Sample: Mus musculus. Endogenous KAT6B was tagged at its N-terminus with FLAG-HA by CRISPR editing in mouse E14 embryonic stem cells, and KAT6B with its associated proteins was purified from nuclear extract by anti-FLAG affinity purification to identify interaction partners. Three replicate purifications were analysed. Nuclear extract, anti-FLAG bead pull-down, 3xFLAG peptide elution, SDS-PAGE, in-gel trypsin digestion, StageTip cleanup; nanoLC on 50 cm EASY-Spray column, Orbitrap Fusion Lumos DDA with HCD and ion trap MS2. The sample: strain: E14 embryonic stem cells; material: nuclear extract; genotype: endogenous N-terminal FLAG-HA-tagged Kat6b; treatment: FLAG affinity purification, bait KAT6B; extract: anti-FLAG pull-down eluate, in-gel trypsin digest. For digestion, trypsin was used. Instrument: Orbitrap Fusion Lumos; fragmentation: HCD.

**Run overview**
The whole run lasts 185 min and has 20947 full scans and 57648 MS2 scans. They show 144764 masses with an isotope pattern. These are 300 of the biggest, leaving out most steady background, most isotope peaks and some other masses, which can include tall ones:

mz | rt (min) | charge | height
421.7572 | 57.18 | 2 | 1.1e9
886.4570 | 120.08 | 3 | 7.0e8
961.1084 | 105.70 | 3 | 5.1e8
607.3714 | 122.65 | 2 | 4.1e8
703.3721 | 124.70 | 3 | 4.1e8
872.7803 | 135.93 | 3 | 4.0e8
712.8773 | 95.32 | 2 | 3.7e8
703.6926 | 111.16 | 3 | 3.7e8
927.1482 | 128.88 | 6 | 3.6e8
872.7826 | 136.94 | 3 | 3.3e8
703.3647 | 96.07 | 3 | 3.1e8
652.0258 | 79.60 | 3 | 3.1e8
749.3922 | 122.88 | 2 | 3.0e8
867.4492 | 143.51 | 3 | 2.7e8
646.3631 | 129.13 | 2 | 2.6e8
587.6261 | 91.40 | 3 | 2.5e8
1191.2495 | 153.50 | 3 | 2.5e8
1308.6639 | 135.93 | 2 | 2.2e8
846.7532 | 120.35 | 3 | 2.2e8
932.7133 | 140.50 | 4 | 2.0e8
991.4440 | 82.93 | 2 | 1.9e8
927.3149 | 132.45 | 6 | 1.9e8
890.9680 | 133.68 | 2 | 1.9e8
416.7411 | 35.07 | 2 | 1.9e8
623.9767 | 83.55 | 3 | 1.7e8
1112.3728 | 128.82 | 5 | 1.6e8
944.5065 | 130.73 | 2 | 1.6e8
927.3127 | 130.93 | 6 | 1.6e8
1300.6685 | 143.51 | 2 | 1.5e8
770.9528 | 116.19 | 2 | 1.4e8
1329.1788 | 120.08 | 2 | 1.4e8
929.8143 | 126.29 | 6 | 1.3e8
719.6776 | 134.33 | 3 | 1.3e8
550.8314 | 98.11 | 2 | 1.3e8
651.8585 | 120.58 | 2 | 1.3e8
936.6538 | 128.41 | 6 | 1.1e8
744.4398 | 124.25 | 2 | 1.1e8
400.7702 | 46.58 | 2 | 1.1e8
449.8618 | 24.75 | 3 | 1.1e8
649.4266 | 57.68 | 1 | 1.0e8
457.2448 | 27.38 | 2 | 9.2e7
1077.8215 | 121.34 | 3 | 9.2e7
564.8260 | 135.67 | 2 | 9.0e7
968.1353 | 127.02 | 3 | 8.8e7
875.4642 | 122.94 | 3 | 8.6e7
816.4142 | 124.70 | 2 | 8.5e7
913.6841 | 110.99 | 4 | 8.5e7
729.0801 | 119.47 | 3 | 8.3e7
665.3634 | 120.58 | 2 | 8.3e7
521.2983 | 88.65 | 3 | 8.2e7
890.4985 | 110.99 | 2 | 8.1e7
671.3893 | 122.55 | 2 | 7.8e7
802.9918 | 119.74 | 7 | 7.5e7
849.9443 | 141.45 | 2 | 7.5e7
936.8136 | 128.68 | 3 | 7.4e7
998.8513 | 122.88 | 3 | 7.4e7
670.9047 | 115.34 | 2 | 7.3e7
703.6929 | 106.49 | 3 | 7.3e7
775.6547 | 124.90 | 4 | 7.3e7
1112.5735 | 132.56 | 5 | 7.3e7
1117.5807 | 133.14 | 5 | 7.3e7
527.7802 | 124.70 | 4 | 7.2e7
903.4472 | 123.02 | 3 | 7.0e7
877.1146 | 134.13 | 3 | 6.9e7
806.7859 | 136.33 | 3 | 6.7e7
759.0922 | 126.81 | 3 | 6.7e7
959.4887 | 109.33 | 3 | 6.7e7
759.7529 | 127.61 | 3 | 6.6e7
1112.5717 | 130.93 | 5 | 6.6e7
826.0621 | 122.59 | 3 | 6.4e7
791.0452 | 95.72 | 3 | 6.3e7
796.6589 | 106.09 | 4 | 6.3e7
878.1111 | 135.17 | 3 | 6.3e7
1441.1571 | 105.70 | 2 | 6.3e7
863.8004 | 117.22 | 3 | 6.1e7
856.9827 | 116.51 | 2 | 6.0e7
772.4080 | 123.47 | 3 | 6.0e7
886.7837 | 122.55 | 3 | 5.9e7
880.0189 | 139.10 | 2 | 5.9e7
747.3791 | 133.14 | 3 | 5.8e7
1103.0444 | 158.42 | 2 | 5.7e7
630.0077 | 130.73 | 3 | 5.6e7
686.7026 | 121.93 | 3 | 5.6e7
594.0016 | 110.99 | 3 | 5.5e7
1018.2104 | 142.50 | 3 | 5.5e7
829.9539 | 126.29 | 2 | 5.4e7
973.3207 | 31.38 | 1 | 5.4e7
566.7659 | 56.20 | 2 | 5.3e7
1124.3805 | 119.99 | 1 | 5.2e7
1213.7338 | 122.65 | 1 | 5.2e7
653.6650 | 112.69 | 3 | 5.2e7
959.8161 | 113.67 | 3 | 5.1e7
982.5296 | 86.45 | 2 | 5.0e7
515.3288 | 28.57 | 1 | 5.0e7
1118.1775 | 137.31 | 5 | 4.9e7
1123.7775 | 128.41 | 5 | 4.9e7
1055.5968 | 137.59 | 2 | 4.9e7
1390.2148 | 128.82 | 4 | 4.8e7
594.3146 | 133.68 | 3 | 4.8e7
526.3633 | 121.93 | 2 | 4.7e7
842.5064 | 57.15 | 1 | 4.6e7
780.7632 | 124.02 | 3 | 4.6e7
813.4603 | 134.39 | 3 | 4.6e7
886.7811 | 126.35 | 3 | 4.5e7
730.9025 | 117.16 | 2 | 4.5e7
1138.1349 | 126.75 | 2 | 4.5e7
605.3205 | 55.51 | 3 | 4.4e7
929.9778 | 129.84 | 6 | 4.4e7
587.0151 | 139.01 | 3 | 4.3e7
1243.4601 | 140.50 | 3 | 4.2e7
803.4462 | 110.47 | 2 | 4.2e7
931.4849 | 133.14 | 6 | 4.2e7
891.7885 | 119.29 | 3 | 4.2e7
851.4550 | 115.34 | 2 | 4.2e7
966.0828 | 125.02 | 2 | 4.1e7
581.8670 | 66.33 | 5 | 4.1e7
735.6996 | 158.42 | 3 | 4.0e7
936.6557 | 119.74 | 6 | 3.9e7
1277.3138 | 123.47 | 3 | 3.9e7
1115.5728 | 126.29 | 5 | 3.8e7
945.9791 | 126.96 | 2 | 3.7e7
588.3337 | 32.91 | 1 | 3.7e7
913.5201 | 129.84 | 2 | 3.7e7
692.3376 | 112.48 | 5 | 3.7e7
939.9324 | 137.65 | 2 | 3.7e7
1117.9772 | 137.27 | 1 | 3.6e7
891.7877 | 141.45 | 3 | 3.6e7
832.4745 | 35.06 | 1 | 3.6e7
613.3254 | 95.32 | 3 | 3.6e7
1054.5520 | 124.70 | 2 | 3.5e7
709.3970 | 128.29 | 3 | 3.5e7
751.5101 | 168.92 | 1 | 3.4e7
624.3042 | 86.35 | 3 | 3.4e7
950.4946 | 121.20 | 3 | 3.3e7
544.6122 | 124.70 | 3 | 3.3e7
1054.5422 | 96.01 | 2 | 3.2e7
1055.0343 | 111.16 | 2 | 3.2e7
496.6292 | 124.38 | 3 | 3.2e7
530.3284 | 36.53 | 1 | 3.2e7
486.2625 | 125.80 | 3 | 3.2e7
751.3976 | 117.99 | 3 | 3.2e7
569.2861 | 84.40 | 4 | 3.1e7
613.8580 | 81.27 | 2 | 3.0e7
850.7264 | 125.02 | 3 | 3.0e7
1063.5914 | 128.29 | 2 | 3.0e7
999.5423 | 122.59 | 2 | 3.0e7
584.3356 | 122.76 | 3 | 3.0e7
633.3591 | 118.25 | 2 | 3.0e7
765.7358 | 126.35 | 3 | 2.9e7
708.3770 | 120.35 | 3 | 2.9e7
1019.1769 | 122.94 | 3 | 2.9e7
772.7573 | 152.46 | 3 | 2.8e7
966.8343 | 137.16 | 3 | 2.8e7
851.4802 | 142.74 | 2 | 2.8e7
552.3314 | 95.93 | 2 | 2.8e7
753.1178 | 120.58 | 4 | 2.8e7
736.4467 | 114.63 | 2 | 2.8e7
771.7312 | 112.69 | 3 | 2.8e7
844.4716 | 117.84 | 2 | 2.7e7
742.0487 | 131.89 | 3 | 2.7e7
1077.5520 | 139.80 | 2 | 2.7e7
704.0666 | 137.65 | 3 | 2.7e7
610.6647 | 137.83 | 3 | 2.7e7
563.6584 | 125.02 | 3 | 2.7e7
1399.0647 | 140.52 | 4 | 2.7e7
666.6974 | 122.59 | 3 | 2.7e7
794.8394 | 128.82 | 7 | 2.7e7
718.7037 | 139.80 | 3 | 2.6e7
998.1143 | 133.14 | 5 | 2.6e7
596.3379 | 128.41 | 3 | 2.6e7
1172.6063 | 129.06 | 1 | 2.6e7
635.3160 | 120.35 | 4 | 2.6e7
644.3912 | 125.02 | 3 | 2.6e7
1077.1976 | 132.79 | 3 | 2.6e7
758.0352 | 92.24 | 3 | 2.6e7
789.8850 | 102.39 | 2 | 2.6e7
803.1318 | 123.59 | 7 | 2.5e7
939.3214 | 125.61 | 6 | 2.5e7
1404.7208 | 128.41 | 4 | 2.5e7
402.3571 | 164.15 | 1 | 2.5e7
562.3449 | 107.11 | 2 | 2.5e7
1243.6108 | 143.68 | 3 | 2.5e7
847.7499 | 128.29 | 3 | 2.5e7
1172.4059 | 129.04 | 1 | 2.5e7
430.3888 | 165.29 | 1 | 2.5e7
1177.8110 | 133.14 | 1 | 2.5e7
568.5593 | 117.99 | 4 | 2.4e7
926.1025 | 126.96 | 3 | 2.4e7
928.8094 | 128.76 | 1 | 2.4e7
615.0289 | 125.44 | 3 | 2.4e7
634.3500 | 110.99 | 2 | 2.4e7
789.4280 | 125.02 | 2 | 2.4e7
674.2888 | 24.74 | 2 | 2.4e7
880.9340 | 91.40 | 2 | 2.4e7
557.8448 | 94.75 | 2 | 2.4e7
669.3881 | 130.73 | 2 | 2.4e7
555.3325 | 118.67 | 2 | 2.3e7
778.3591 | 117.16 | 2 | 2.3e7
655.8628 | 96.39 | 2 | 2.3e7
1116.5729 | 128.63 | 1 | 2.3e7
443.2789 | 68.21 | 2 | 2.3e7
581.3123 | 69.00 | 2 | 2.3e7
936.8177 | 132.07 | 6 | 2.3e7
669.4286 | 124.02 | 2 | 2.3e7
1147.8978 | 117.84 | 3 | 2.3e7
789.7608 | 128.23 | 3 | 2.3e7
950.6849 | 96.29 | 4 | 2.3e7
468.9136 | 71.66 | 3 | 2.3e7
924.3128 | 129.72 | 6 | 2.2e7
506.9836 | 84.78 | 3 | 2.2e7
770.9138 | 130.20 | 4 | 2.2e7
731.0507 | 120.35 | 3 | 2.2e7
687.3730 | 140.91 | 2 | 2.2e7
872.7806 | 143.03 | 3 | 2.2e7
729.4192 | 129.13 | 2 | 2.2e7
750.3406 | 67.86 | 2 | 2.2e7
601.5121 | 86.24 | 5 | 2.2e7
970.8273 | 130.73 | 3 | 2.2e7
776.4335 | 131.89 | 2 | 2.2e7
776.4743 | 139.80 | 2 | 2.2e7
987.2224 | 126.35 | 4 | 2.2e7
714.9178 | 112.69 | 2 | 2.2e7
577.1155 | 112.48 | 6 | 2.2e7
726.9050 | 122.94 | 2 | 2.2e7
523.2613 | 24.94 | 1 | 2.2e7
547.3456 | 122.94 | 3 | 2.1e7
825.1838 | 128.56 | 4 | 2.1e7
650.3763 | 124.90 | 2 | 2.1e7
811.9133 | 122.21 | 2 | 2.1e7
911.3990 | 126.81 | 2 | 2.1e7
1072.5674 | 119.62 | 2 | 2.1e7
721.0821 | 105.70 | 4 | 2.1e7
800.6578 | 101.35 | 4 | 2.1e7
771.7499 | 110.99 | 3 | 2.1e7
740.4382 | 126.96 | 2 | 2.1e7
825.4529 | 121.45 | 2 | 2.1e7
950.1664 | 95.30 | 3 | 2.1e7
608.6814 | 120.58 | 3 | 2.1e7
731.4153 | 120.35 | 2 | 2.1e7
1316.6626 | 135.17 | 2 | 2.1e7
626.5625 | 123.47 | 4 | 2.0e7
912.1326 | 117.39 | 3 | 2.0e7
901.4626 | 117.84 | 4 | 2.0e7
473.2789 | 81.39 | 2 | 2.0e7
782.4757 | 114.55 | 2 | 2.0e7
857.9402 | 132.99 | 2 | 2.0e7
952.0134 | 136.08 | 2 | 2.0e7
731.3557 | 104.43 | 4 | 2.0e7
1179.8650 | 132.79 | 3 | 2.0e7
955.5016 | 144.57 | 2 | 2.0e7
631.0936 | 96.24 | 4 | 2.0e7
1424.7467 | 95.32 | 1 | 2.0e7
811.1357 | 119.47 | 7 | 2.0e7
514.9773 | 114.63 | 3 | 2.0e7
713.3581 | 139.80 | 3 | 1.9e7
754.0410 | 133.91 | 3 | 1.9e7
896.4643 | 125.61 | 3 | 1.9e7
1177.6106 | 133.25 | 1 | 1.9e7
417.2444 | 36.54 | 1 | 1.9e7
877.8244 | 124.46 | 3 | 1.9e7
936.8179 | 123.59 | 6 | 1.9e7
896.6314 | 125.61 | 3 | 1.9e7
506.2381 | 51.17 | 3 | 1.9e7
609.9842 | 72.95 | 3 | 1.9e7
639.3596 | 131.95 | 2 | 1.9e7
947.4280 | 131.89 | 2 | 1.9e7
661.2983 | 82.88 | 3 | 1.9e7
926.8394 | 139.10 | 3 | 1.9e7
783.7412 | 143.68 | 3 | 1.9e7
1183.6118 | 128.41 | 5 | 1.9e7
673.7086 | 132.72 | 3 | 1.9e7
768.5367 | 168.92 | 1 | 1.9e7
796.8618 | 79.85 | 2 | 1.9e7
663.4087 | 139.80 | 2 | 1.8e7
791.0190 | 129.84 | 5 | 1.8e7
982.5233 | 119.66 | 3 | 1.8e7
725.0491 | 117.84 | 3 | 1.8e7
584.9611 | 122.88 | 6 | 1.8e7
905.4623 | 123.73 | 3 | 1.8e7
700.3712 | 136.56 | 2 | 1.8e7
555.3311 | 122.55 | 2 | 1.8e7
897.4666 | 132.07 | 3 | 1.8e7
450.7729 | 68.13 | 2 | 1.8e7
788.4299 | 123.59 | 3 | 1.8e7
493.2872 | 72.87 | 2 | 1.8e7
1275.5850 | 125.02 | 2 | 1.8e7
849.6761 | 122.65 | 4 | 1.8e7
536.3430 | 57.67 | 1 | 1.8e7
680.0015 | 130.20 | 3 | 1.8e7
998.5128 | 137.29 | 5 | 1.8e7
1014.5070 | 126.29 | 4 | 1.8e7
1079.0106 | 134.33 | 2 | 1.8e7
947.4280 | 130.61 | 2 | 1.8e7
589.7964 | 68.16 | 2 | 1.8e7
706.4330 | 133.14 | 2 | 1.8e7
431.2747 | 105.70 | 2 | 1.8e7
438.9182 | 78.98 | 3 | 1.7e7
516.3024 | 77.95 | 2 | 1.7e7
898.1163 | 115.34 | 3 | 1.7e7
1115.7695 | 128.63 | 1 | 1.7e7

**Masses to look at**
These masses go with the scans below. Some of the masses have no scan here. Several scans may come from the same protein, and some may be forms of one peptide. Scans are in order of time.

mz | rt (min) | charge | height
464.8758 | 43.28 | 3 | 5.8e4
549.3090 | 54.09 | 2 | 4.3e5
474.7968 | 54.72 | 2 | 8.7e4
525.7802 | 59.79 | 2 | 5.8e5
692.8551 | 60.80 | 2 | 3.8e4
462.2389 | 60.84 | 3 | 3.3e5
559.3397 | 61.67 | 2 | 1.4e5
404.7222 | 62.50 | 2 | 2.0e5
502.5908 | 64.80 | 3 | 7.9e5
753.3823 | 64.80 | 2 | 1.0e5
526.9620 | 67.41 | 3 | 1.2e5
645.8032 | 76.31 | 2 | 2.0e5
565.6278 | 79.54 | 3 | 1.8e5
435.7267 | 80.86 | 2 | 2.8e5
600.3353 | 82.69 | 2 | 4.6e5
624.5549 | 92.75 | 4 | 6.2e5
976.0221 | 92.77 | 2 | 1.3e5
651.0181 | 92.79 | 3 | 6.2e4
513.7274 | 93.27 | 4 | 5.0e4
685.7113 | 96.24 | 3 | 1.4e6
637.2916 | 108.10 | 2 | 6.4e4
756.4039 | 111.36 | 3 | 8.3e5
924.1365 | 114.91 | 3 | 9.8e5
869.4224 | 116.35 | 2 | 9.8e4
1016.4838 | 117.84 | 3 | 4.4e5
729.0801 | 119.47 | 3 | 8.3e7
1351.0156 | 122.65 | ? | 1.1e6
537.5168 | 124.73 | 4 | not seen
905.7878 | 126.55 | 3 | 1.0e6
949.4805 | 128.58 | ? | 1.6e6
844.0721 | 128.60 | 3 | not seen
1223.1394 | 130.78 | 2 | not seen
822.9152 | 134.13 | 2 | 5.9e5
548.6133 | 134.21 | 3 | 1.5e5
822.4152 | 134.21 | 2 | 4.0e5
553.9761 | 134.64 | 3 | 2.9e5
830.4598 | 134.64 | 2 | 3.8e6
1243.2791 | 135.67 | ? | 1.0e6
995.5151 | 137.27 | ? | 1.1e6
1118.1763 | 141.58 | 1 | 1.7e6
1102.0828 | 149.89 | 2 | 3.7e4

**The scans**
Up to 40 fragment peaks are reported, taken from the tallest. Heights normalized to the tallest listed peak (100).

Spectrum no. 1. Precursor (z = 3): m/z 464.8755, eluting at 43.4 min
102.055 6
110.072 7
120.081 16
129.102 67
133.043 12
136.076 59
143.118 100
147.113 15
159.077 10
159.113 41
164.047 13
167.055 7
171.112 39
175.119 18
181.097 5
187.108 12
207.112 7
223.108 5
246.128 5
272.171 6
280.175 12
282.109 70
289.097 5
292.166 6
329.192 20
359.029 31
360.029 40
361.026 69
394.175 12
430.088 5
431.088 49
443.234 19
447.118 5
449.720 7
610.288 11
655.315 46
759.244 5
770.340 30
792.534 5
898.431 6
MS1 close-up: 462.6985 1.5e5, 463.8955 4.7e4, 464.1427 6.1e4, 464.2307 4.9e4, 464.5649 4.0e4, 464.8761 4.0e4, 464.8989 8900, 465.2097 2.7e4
Assignment: SVYC(cam)LNSC(cam)HPR (good)
Peak labels: 110.072 = H immonium, 133.043 = C(cam) immonium, 136.076 = Y immonium, 159.113 = a2, 175.119 = y1, 187.108 = b2, 272.171 = y2, 770.340 = y6

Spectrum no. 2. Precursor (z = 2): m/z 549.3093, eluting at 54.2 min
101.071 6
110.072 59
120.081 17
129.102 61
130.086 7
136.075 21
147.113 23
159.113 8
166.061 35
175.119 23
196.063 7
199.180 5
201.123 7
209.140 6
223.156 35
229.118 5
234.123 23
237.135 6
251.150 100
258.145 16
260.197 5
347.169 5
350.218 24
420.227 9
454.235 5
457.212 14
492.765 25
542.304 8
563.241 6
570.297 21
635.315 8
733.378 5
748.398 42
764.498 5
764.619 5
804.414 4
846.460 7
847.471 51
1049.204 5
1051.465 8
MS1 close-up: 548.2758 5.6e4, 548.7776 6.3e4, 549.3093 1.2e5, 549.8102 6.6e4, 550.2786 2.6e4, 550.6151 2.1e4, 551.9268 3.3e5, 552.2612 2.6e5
Assignment: LHVLNTC(cam)LK (firm)
Peak labels: 110.072 = H immonium, 129.102 = y1-18, 130.086 = y1-17, 147.113 = y1, 209.140 = HV-28 internal, 223.156 = a2, 237.135 = HV internal, 251.150 = b2, 260.197 = y2, 350.218 = b3, 420.227 = y3, 492.765 = y8^2, 635.315 = y5, 748.398 = y6, 847.471 = y7

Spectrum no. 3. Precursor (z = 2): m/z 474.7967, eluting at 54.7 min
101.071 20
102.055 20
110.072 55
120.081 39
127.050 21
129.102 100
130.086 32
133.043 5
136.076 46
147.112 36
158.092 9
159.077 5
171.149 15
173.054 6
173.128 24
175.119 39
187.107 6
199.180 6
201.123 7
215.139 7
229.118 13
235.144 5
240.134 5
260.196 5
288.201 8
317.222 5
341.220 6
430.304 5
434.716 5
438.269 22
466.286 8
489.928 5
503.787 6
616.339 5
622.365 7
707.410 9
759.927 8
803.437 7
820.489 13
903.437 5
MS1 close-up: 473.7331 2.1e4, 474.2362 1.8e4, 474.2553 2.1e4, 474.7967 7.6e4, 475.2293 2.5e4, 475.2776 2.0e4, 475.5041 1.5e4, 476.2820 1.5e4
Assignment: KLYNLGLK (firm)
Peak labels: 129.102 = y1-18, 130.086 = y1-17, 136.076 = Y immonium, 147.112 = y1, 260.196 = y2, 317.222 = y3, 430.304 = y4, 466.286 = precursor-17^2, 707.410 = y6, 820.489 = y7

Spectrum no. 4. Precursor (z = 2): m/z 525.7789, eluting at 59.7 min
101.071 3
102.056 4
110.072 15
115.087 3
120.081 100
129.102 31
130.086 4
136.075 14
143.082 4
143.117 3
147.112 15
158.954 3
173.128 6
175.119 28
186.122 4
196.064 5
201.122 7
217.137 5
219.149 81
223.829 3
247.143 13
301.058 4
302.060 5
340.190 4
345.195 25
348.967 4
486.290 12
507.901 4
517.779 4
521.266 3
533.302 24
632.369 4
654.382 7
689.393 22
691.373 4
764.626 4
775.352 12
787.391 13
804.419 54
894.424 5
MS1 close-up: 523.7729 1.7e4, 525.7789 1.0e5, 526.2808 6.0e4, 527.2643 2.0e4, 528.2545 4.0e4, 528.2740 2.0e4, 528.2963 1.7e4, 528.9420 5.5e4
Assignment: FVDGVSTVAR (tentative)
Peak labels: 120.081 = F immonium, 173.128 = TV-28 internal, 175.119 = y1, 201.122 = TV internal, 219.149 = a2, 247.143 = b2, 345.195 = y7^2, 533.302 = y5, 632.369 = y6, 689.393 = y7, 787.391 = b8-18, 804.419 = y8

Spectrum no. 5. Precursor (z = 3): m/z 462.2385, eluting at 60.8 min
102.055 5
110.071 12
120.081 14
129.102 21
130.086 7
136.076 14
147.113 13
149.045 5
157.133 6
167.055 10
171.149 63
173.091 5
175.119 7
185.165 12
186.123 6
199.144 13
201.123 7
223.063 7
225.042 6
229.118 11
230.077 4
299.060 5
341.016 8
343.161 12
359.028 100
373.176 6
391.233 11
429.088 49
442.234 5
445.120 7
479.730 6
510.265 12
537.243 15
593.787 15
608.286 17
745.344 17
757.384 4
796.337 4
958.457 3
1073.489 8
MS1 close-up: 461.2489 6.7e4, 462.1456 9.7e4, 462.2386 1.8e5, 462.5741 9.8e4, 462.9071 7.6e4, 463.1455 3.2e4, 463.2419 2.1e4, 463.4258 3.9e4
Assignment: VVIDNVHGC(cam)PFK (firm)
Peak labels: 110.071 = H immonium, 120.081 = F immonium, 129.102 = y1-18, 130.086 = y1-17, 147.113 = y1, 171.149 = a2, 199.144 = b2, 343.161 = IDN internal, 373.176 = y6^2, 391.233 = y3, 479.730 = y8^2, 537.243 = y9^2, 593.787 = y10^2, 608.286 = y5, 745.344 = y6, 958.457 = y8, 1073.489 = y9

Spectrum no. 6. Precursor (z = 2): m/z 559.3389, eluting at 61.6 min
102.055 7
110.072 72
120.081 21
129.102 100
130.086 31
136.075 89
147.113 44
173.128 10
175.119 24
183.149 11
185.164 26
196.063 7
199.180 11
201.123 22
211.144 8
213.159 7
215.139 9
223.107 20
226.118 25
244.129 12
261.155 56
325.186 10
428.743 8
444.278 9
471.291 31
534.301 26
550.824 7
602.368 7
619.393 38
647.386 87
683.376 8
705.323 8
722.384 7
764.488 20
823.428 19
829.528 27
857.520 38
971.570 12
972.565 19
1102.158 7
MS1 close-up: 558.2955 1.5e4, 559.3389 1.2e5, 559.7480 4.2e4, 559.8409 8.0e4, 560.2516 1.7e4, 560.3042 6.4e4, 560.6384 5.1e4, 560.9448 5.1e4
Assignment: RYTIIPLNK (firm)
Peak labels: 129.102 = y1-18, 130.086 = y1-17, 136.075 = Y immonium, 147.113 = y1, 183.149 = IP-28 internal, 211.144 = IP internal, 215.139 = TI internal, 244.129 = y2-17, 261.155 = y2, 325.186 = PLN internal, 471.291 = y4, 534.301 = b4, 550.824 = precursor-17^2, 619.393 = a5, 647.386 = b5, 829.528 = a7, 857.520 = b7, 971.570 = b8

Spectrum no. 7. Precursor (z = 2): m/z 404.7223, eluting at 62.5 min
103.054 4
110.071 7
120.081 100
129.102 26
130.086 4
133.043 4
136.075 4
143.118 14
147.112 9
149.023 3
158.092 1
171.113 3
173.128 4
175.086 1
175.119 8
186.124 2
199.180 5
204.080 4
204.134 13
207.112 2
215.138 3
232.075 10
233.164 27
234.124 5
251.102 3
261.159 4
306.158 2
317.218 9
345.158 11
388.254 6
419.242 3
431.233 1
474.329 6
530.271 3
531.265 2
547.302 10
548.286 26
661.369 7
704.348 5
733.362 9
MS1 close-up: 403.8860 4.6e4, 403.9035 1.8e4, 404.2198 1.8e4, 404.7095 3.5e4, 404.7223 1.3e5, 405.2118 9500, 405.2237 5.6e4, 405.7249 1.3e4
Assignment: FLC(cam)ALGK (firm)
Peak labels: 120.081 = F immonium, 129.102 = y1-18, 130.086 = y1-17, 133.043 = C(cam) immonium, 143.118 = LG-28 internal, 147.112 = y1, 171.113 = LG internal, 186.124 = y2-18, 204.080 = C(cam)A-28 internal, 204.134 = y2, 232.075 = C(cam)A internal, 233.164 = a2, 261.159 = b2, 317.218 = y3, 345.158 = LC(cam)A internal, 388.254 = y4, 548.286 = y5, 661.369 = y6

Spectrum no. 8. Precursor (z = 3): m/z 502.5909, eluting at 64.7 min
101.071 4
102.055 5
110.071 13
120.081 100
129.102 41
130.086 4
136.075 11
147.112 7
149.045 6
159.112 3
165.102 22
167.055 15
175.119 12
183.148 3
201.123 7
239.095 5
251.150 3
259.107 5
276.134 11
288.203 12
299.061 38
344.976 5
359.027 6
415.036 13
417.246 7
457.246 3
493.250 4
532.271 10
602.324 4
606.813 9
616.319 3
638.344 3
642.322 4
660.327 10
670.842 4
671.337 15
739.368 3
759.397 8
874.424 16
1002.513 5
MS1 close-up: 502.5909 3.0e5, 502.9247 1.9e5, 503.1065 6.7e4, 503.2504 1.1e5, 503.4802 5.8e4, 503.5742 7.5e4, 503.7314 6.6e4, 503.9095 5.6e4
Assignment: FQEVKDVQDELR (firm)
Peak labels: 101.071 = Q immonium, 102.055 = E immonium, 120.081 = F immonium, 175.119 = y1, 259.107 = b2-17, 276.134 = b2, 288.203 = y2, 417.246 = y3, 493.250 = y8-17^2, 532.271 = y4, 606.813 = y10-18^2, 642.322 = y5-18, 660.327 = y5, 670.842 = y11-18^2, 671.337 = y11-17^2, 759.397 = y6, 874.424 = y7, 1002.513 = y8

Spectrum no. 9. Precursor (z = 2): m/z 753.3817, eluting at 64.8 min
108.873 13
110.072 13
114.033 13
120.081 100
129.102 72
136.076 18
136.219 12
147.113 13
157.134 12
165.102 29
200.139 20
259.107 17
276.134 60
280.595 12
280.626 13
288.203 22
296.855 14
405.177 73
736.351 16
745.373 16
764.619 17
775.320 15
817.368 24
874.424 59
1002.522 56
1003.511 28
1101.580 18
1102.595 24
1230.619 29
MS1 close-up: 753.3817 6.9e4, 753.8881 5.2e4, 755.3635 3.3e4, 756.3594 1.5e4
The same neutral mass as scan 8, in a different charge state and at about the same time. The peaks in common include scan 8's b2, y2, y7 and y8.
Assignment: FQEVKDVQDELR (good)
Peak labels: 120.081 = F immonium, 259.107 = b2-17, 276.134 = b2, 288.203 = y2, 405.177 = b3, 874.424 = y7, 1002.522 = y8, 1101.580 = y9, 1230.619 = y10

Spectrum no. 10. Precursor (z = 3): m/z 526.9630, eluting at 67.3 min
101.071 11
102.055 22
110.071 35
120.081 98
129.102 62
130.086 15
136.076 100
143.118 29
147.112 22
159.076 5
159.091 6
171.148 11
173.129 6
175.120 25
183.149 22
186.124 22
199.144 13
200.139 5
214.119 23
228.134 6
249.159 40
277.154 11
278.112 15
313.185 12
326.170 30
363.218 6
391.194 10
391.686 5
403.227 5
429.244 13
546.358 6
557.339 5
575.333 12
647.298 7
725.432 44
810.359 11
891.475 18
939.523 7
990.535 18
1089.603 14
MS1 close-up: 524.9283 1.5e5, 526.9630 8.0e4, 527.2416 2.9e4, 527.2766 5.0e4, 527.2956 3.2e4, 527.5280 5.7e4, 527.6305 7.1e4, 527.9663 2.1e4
Assignment: LYNVVVDTEVTAKK (firm)
Peak labels: 102.055 = E immonium, 129.102 = y1-18, 130.086 = y1-17, 136.076 = Y immonium, 147.112 = y1, 249.159 = a2, 277.154 = b2, 313.185 = NVV internal, 391.194 = b3, 546.358 = y5, 891.475 = y8, 990.535 = y9, 1089.603 = y10

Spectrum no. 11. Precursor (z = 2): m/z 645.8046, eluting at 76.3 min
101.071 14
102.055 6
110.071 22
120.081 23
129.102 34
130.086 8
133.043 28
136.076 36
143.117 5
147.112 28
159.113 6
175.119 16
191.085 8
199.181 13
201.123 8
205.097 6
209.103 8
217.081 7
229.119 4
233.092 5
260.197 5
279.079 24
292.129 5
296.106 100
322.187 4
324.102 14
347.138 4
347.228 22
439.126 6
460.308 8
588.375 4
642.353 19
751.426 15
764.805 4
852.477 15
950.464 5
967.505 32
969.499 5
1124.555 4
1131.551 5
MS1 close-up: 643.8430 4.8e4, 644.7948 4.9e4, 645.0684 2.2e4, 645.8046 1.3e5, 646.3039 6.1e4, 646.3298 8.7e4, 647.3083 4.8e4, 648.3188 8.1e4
Assignment: C(cam)YDTYQLSLK (firm)
Peak labels: 101.071 = Q immonium, 129.102 = y1-18, 130.086 = y1-17, 133.043 = a1, 136.076 = Y immonium, 147.112 = y1, 201.123 = LS internal, 217.081 = DT internal, 260.197 = y2, 292.129 = YQ internal, 296.106 = a2, 324.102 = b2, 347.228 = y3, 439.126 = b3, 460.308 = y4, 588.375 = y5, 751.426 = y6, 852.477 = y7, 967.505 = y8

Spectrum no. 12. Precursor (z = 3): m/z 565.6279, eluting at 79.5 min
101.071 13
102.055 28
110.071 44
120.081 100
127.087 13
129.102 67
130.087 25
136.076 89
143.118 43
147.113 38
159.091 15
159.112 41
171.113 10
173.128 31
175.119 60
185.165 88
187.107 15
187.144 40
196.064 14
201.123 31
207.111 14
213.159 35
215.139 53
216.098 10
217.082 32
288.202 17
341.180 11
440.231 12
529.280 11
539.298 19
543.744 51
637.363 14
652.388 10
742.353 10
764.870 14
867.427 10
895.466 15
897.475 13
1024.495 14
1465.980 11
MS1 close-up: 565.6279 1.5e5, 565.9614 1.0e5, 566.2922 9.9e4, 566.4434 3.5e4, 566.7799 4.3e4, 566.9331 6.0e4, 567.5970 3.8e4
Assignment: VLESELEDQLVQHR (good)
Peak labels: 101.071 = Q immonium, 102.055 = E immonium, 110.071 = H immonium, 175.119 = y1, 185.165 = a2, 213.159 = b2, 440.231 = y3, 539.298 = y4, 652.388 = y5, 895.466 = y7, 1024.495 = y8

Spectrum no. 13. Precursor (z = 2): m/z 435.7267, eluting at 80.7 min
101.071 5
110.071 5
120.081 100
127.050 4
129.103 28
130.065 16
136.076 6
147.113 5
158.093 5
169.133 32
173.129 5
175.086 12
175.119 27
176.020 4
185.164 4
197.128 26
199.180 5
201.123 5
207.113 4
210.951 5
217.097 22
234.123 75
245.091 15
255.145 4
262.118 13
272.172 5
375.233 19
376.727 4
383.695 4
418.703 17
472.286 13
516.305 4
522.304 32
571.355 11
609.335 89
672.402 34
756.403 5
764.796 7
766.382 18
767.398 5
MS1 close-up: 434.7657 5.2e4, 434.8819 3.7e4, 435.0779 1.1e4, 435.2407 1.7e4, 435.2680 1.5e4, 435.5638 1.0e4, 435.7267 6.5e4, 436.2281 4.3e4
Assignment: NFSFSLR (firm)
Peak labels: 120.081 = F immonium, 158.093 = y1-17, 173.129 = SL-28 internal, 175.119 = y1, 201.123 = SL internal, 234.123 = a2, 245.091 = b2-17, 262.118 = b2, 375.233 = y3, 522.304 = y4, 609.335 = y5, 756.403 = y6

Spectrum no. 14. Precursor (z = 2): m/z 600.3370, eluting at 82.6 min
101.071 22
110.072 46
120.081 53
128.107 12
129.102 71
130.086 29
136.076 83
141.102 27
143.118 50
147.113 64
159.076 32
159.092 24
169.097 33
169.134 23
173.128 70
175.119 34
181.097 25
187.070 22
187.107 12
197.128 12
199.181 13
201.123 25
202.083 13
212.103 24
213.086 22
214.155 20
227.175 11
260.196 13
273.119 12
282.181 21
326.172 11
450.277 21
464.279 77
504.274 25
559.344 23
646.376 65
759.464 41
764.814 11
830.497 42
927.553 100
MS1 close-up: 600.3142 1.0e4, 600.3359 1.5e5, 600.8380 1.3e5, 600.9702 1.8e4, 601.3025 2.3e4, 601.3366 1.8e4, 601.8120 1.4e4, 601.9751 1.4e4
Assignment: ASNPALSLDALK (firm)
Peak labels: 129.102 = y1-18, 130.086 = y1-17, 147.113 = y1, 159.076 = b2, 260.196 = y2, 273.119 = b3, 282.181 = PAL internal, 464.279 = y9^2, 559.344 = y5, 646.376 = y6, 759.464 = y7, 830.497 = y8, 927.553 = y9

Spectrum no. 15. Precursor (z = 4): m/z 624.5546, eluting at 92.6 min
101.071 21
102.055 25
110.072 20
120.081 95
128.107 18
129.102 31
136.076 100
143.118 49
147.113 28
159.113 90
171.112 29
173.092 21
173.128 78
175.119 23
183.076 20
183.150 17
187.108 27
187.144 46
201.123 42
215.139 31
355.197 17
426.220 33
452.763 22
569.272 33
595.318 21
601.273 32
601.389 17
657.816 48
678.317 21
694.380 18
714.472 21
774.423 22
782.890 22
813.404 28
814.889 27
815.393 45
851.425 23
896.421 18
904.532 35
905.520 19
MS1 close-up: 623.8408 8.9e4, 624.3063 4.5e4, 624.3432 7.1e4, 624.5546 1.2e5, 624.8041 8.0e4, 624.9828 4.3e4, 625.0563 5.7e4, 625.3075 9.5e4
Assignment: VTLENFYSNLIAQHEEREM(ox)R (good)
Peak labels: 101.071 = Q immonium, 102.055 = E immonium, 110.072 = H immonium, 120.081 = F immonium, 136.076 = Y immonium, 173.128 = a2, 175.119 = y1, 201.123 = b2, 569.272 = y9-64^2, 601.273 = y9^2, 657.816 = y10^2, 782.890 = y13-64^2, 814.889 = y13^2, 815.393 = y13^2 iso1, 896.421 = y14^2

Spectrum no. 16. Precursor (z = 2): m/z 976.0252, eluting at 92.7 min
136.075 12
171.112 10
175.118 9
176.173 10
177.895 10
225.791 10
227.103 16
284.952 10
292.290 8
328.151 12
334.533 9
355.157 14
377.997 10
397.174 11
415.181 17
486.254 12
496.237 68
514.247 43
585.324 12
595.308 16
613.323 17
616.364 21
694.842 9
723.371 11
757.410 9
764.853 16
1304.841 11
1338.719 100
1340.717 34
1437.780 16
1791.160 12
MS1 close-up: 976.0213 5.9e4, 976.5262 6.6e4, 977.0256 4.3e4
Assignment: TPESVVPTGPELQPLTSAK (good)
Peak labels: 171.112 = a2, 227.103 = PE internal, 328.151 = b3, 397.174 = b4-18, 415.181 = b4, 486.254 = a5, 496.237 = b5-18, 514.247 = b5, 585.324 = a6, 595.308 = b6-18, 613.323 = b6, 616.364 = y6, 1338.719 = y13, 1437.780 = y14

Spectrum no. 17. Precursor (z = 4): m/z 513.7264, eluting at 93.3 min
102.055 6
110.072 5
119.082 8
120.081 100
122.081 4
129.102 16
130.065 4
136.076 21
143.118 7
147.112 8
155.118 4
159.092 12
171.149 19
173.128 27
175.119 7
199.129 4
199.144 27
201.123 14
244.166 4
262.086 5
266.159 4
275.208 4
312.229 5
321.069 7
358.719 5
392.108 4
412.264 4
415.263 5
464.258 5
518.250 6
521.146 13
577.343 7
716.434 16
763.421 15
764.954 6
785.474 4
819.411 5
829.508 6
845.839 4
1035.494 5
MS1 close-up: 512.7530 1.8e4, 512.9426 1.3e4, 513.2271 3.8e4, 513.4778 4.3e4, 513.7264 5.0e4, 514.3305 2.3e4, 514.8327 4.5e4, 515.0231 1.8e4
Assignment: C(cam)C(cam)AEFFSLSEFMEHKK at M+2 (firm)
Peak labels: 102.055 = E immonium, 110.072 = H immonium, 120.081 = F immonium, 129.102 = y1-18, 147.112 = y1, 275.208 = y2, 321.069 = b2, 392.108 = b3, 412.264 = y3, 518.250 = y8^2, 521.146 = b4, 819.411 = y6, 1035.494 = y8

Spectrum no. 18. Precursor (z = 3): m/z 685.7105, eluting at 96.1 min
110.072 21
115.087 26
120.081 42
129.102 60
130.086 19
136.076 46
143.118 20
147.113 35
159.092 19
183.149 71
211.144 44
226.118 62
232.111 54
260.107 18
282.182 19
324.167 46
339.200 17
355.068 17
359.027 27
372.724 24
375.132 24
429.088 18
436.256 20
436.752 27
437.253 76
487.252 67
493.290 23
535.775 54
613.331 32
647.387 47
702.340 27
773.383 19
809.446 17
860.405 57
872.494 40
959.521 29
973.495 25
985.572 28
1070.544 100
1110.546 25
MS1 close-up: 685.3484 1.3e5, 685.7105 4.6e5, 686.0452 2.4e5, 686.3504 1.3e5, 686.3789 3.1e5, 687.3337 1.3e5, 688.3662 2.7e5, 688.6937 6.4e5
Assignment: SVHIPLPQLPLSASQPNEK (firm)
Peak labels: 110.072 = H immonium, 129.102 = y1-18, 130.086 = y1-17, 147.113 = y1, 183.149 = IP-28 internal, 211.144 = IP internal, 226.118 = PQ internal, 324.167 = b3, 339.200 = LPQ internal, 372.724 = b7^2, 436.256 = PLPQ internal, 436.752 = b8^2, 437.253 = b4, 487.252 = y4, 493.290 = b9^2, 535.775 = y10^2, 647.387 = b6, 702.340 = y6, 773.383 = y7, 860.405 = y8, 872.494 = b8, 973.495 = y9, 985.572 = b9, 1070.544 = y10

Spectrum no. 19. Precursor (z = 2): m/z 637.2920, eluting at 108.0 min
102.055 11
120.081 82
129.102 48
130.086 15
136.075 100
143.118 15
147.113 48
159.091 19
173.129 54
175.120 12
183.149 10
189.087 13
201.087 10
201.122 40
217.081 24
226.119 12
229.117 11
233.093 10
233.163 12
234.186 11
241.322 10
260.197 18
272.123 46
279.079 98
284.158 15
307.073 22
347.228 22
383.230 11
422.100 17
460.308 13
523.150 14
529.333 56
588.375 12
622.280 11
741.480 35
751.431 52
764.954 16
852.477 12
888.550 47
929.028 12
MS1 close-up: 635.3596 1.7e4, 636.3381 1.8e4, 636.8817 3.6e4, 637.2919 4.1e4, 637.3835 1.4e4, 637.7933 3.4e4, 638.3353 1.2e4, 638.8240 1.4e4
Compared with scan 11, the neutral mass is about 17.03 Da lighter. The peaks in common include scan 11's y1, y2, y3, y4, y5, y6 and y7. Moved by the same mass: scan 11's b2 to 307.073, b3 to 422.100.
Assignment: C(pyrocam)YDTYQLSLK (fair)
Peak labels: 129.102 = y1-18, 130.086 = y1-17, 136.075 = Y immonium, 147.113 = y1, 173.129 = LS-28 internal, 189.087 = DT-28 internal, 201.122 = LS internal, 217.081 = DT internal, 260.197 = y2, 279.079 = a2, 307.073 = b2, 347.228 = y3, 422.100 = b3, 460.308 = y4, 523.150 = b4, 588.375 = y5, 751.431 = y6, 852.477 = y7

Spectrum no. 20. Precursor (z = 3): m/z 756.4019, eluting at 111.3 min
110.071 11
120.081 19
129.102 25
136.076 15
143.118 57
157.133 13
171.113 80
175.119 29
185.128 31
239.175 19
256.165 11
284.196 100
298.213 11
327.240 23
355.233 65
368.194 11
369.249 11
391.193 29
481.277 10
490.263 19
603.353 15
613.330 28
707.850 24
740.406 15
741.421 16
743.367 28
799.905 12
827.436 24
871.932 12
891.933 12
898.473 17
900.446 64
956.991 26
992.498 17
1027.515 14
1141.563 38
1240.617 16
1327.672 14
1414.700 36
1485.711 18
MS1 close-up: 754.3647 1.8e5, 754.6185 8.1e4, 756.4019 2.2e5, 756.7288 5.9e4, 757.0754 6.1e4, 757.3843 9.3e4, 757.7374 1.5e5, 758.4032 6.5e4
Assignment: AVLALGGSLASSVNEASHLVTDR (firm)
Peak labels: 110.071 = H immonium, 143.118 = a2, 157.133 = LA-28 internal, 171.113 = b2, 175.119 = y1, 185.128 = LA internal, 284.196 = b3, 298.213 = LAL internal, 327.240 = a4, 355.233 = b4, 391.193 = y3, 490.263 = y4, 603.353 = y5, 707.850 = y13^2, 740.406 = y6, 743.367 = y14^2, 799.905 = y15^2, 827.436 = y7, 871.932 = y17^2, 891.933 = y18-17^2, 898.473 = y8, 900.446 = y18^2, 956.991 = y19^2, 992.498 = y20^2, 1027.515 = y9, 1141.563 = y10, 1240.617 = y11, 1327.672 = y12, 1414.700 = y13, 1485.711 = y14

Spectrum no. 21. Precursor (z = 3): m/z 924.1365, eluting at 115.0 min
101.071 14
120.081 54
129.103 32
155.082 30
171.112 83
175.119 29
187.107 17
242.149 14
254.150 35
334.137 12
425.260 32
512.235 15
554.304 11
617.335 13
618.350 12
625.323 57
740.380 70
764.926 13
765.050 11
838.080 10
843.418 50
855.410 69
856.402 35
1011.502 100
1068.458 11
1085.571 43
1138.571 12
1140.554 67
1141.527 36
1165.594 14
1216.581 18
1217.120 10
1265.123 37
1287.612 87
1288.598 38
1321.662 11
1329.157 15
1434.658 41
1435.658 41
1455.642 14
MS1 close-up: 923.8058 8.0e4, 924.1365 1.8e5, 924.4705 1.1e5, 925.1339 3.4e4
Assignment: IGAPGVEEIKN(deam)NLFFEGVDWEHIR (tentative) / IGAPGVEEIKNN(deam)LFFEGVDWEHIR (speculative)
Peak labels (first sequence): 120.081 = F immonium, 155.082 = PG internal, 171.112 = b2, 175.119 = y1, 242.149 = b3, 254.150 = PGV internal, 334.137 = FEG internal, 425.260 = y3, 512.235 = PGVEE internal, 554.304 = y4, 625.323 = PGVEEI internal, 740.380 = y5, 855.410 = y6, 1011.502 = y8, 1138.571 = y18^2, 1140.554 = y9, 1216.581 = y20^2, 1265.123 = y21^2, 1287.612 = y10, 1329.157 = y23^2, 1434.658 = y11, 1435.658 = y11 iso1

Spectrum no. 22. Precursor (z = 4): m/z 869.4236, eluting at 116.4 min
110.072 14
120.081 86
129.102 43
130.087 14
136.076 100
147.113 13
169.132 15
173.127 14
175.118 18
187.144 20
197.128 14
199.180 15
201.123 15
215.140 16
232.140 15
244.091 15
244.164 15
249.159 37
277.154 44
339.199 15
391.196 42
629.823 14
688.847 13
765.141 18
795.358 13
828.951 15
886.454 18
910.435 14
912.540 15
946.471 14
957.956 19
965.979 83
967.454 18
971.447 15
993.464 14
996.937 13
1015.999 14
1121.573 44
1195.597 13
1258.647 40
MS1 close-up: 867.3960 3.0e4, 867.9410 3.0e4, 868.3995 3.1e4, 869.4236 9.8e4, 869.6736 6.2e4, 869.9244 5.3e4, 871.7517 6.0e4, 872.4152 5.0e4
Assignment: YLNPLQTDAAENNVC(cam)DINAVHGLFATGTIEGR at M+1 (tentative)
Peak labels: 110.072 = H immonium, 120.081 = F immonium, 136.076 = Y immonium, 175.118 = y1, 187.144 = TI-28 internal, 197.128 = TI-18 internal, 215.140 = TI internal, 232.140 = y2, 244.091 = EN internal, 249.159 = a2, 277.154 = b2, 339.199 = PLQ internal, 391.196 = b3, 629.823 = y12^2, 965.979 = y18^2, 1258.647 = y12

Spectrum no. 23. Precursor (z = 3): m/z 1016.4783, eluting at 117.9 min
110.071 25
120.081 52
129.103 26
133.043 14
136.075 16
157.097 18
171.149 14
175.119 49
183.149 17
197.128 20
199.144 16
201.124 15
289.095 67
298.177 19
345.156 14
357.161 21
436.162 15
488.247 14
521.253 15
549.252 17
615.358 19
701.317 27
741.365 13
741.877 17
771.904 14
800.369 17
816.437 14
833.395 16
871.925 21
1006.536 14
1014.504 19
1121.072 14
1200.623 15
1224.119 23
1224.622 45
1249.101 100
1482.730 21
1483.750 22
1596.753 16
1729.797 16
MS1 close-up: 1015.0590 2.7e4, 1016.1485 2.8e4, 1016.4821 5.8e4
Assignment: AGC(cam)FLPPDDYLVTDPEQEKNFSFSLR at M+2 (tentative)
Peak labels: 120.081 = F immonium, 133.043 = C(cam) immonium, 136.075 = Y immonium, 175.119 = y1, 289.095 = b3, 436.162 = b4, 521.253 = a5, 549.252 = b5, 741.365 = y12^2, 1249.101 = y21^2, 1596.753 = y13

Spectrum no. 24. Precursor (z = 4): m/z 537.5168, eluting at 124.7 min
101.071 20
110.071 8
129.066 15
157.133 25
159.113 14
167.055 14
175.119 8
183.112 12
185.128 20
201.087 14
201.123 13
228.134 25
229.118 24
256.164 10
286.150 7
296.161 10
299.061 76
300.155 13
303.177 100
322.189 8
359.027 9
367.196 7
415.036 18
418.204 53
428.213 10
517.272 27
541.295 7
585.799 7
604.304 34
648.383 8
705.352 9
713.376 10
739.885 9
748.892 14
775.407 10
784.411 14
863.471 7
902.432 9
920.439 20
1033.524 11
Assignment: no reliable match

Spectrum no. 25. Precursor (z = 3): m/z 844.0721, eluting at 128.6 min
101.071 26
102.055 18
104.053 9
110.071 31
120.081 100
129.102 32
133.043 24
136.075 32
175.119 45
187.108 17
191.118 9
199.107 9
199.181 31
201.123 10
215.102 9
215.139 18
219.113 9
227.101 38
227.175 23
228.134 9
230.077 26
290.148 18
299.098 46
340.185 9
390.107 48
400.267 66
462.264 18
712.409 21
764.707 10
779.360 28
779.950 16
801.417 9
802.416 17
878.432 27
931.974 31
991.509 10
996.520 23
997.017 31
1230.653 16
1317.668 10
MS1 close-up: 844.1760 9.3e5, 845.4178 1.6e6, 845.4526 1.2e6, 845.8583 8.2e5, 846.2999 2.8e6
Assignment: NDC(cam)FPEFFQLNYLQHLSLSR at M+2 (good)
Peak labels: 101.071 = Q immonium, 102.055 = E immonium, 110.071 = H immonium, 120.081 = F immonium, 133.043 = C(cam) immonium, 136.075 = Y immonium, 175.119 = y1, 230.077 = b2, 390.107 = b3, 462.264 = y4, 712.409 = y6, 801.417 = y13-17^2, 996.520 = y16^2, 997.017 = y16^2 iso1, 1230.653 = y10

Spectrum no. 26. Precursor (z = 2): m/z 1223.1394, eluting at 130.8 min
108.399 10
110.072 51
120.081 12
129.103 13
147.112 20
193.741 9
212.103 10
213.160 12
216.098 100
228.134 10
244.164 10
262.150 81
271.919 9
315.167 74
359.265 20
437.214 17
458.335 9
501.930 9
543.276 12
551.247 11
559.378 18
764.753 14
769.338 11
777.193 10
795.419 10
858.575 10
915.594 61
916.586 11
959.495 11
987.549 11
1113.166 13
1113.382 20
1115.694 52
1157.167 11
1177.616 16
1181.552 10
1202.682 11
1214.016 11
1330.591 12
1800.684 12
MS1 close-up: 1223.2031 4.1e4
Assignment: SQVLDDEDSNNITVGSLVTVLVK (good)
Peak labels: 129.103 = y1-18, 147.112 = y1, 213.160 = VL internal, 216.098 = b2, 228.134 = QV internal, 315.167 = b3, 359.265 = y3, 458.335 = y4, 543.276 = b5, 559.378 = y5, 769.338 = b7-18, 858.575 = y8, 915.594 = y9, 1115.694 = y11, 1330.591 = b12

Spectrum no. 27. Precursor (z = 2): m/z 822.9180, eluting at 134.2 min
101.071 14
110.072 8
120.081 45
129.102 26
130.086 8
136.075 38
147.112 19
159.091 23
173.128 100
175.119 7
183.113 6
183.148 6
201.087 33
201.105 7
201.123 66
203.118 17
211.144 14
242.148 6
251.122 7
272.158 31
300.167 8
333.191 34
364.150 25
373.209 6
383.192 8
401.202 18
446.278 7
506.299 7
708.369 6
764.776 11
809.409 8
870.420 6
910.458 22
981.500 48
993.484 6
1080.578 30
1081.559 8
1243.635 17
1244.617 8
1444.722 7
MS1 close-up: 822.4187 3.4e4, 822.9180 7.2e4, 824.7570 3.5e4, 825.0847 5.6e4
Assignment: SIAEYVATTFDIWK at M+1 (firm)
Peak labels: 120.081 = F immonium, 129.102 = y1-18, 130.086 = y1-17, 136.075 = Y immonium, 147.112 = y1, 159.091 = W immonium, 173.128 = a2, 183.113 = b2-18, 201.087 = AE internal, 201.123 = b2, 272.158 = b3, 300.167 = IW internal, 333.191 = y2, 364.150 = AEY internal, 373.209 = a4, 383.192 = b4-18, 401.202 = b4, 446.278 = y3, 708.369 = y5, 809.409 = y6, 910.458 = y7, 981.500 = y8, 1080.578 = y9, 1243.635 = y10

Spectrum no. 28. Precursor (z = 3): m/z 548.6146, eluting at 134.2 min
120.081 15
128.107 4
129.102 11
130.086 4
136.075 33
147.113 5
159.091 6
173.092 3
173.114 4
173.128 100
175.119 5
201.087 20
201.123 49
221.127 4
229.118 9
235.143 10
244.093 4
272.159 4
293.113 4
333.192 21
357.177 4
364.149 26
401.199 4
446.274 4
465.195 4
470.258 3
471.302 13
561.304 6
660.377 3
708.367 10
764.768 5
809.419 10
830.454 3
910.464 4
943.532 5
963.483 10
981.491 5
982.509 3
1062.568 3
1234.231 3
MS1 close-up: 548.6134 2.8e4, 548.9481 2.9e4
Assignment: SIAEYVATTFDIWK (firm)
Peak labels: 120.081 = F immonium, 129.102 = y1-18, 130.086 = y1-17, 136.075 = Y immonium, 147.113 = y1, 159.091 = W immonium, 173.092 = AT internal, 173.128 = a2, 201.087 = AE internal, 201.123 = b2, 229.118 = DI internal, 272.159 = b3, 293.113 = EY internal, 333.192 = y2, 364.149 = AEY internal, 401.199 = b4, 446.274 = y3, 465.195 = TTFD internal, 561.304 = y4, 708.367 = y5, 809.419 = y6, 910.464 = y7, 963.483 = y8-18, 981.491 = y8, 1062.568 = y9-18

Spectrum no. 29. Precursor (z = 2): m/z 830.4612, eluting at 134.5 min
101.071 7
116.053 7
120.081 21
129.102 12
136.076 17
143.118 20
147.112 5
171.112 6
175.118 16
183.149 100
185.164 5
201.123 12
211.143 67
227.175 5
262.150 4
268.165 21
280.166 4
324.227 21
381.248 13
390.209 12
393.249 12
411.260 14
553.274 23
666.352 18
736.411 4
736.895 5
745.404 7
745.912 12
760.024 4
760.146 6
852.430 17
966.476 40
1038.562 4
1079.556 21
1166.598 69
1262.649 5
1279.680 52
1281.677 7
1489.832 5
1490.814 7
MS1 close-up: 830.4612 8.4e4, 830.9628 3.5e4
Assignment: GIPILSLNWLYQSR (firm)
Peak labels: 101.071 = Q immonium, 136.076 = Y immonium, 143.118 = a2, 171.112 = b2, 175.118 = y1, 183.149 = IP-28 internal, 201.123 = LS internal, 211.143 = IP internal, 227.175 = IL internal, 262.150 = y2, 268.165 = b3, 324.227 = IPI internal, 381.248 = b4, 390.209 = y3, 411.260 = PILS internal, 553.274 = y4, 666.352 = y5, 736.411 = y12-18^2, 736.895 = y12-17^2, 745.404 = y12^2, 852.430 = y6, 966.476 = y7, 1079.556 = y8, 1166.598 = y9, 1262.649 = y10-17, 1279.680 = y10, 1489.832 = y12

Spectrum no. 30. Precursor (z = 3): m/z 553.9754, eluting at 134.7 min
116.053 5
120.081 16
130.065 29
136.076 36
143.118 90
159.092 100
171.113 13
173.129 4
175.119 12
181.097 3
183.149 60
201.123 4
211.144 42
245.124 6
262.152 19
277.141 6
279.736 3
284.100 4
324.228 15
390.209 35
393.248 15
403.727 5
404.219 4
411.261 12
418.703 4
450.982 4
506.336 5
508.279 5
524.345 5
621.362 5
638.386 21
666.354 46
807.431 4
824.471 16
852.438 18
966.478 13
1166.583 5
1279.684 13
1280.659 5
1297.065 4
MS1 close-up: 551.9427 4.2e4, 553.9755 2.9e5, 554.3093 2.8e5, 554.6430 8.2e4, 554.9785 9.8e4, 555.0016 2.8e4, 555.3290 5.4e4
Same neutral mass as scan 29, in a different charge state and at about the same time. The peaks in common include that scan's y1, y2, y3, y5, y6, y7, y9 and y10.
Assignment: GIPILSLNWLYQSR (firm)
Peak labels: 136.076 = Y immonium, 143.118 = a2, 159.092 = W immonium, 171.113 = b2, 173.129 = LS-28 internal, 175.119 = y1, 183.149 = IP-28 internal, 201.123 = LS internal, 211.144 = IP internal, 245.124 = y2-17, 262.152 = y2, 277.141 = y4^2, 324.228 = IPI internal, 390.209 = y3, 411.261 = PILS internal, 524.345 = PILSL internal, 638.386 = PILSLN internal, 666.354 = y5, 852.438 = y6, 966.478 = y7, 1166.583 = y9, 1279.684 = y10

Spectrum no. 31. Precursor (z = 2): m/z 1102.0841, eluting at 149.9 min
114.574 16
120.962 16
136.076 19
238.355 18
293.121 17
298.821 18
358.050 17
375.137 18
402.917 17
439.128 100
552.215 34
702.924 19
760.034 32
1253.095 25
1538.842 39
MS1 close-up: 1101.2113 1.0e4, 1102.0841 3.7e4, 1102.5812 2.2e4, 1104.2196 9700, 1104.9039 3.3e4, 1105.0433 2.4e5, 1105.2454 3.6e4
Assignment: C(cam)YDIIPDTLLELGEIPTLK (tentative)
Peak labels: 136.076 = Y immonium, 439.128 = b3, 552.215 = b4, 1538.842 = y14

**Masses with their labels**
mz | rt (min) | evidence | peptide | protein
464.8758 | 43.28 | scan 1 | SVYC(cam)LNSC(cam)HPR | Fastkd2
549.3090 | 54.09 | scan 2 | LHVLNTC(cam)LK | Fastkd2
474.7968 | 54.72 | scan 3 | KLYNLGLK | Tgs1
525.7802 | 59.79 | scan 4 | FVDGVSTVAR (uncertain) | Smc2, if the peptide is right
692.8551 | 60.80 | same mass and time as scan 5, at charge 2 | VVIDNVHGC(cam)PFK | Fastkd2
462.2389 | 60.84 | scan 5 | VVIDNVHGC(cam)PFK | Fastkd2
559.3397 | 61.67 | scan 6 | RYTIIPLNK | Smc2
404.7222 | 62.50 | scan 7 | FLC(cam)ALGK | Mdc1
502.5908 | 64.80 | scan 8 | FQEVKDVQDELR | Smc2
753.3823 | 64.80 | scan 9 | FQEVKDVQDELR | Smc2
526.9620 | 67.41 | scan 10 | LYNVVVDTEVTAKK | Smc2
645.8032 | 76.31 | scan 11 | C(cam)YDTYQLSLK | Nol10
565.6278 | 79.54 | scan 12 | VLESELEDQLVQHR | Pcnt
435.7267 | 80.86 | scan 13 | NFSFSLR | Mdc1
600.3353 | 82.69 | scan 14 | ASNPALSLDALK | Sall4
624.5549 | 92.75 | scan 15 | VTLENFYSNLIAQHEEREM(ox)R | Stk38
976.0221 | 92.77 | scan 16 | TPESVVPTGPELQPLTSAK | Mdc1
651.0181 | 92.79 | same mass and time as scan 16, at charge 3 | TPESVVPTGPELQPLTSAK | Mdc1
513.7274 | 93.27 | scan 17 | C(cam)C(cam)AEFFSLSEFMEHKK at M+2 | Sall4
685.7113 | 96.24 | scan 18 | SVHIPLPQLPLSASQPNEK | Fastkd2
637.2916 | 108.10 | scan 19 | C(pyrocam)YDTYQLSLK (uncertain) | Nol10, if the peptide is right
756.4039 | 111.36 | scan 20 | AVLALGGSLASSVNEASHLVTDR | Mdc1
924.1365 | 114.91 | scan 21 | IGAPGVEEIKN(deam)NLFFEGVDWEHIR (only a guess) | Stk38, if the peptide is right
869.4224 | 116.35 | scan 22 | YLNPLQTDAAENNVC(cam)DINAVHGLFATGTIEGR at M+1 (uncertain) | Nol10, if the peptide is right
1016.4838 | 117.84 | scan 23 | AGC(cam)FLPPDDYLVTDPEQEKNFSFSLR at M+2 (uncertain) | Mdc1, if the peptide is right
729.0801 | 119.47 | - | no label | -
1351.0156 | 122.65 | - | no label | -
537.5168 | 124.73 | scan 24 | no label | -
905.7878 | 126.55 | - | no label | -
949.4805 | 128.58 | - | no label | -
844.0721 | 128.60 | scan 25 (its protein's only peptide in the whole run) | NDC(cam)FPEFFQLNYLQHLSLSR at M+2 | Skp2 (rests on one peptide)
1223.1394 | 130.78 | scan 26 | SQVLDDEDSNNITVGSLVTVLVK | Sec63
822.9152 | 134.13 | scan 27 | SIAEYVATTFDIWK at M+1 | Fastkd2
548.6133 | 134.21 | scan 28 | SIAEYVATTFDIWK | Fastkd2
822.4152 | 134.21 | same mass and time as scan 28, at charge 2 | SIAEYVATTFDIWK | Fastkd2
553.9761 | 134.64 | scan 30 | GIPILSLNWLYQSR | Mdc1
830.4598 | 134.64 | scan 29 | GIPILSLNWLYQSR | Mdc1
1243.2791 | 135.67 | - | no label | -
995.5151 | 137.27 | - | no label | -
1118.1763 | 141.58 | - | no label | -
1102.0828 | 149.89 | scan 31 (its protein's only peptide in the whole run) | C(cam)YDIIPDTLLELGEIPTLK (uncertain) | Skp2, if the peptide is right (rests on one peptide)

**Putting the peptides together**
- Scans 1, 2, 5, 18, 27 and 28: 5 peptides of FAST kinase domain-containing protein 2, mitochondrial (Fastkd2, Q922E6). These scans cover residues 355-366, 388-401, 526-534, 542-560 and 625-635 of its 689 residues.
- Scans 6, 8, 9 and 10: 3 peptides of Structural maintenance of chromosomes protein 2 (Smc2, Q8CG48). These scans cover residues 549-562, 572-580 and 678-689 of its 1191 residues. Scan 4 may belong here too.
- Scans 7, 13, 16, 20, 29 and 30: 5 peptides of Mediator of DNA damage checkpoint protein 1 (Mdc1, Q5PSV9). These scans cover residues 1212-1230, 1526-1548, 1555-1575 and 1596-1602 of its 1707 residues. Scan 23 may belong here too.
- Scans 14 and 17: 2 peptides of Sal-like protein 4 (Sall4, Q8BX22). These scans cover residues 73-88 and 280-291 of its 1067 residues.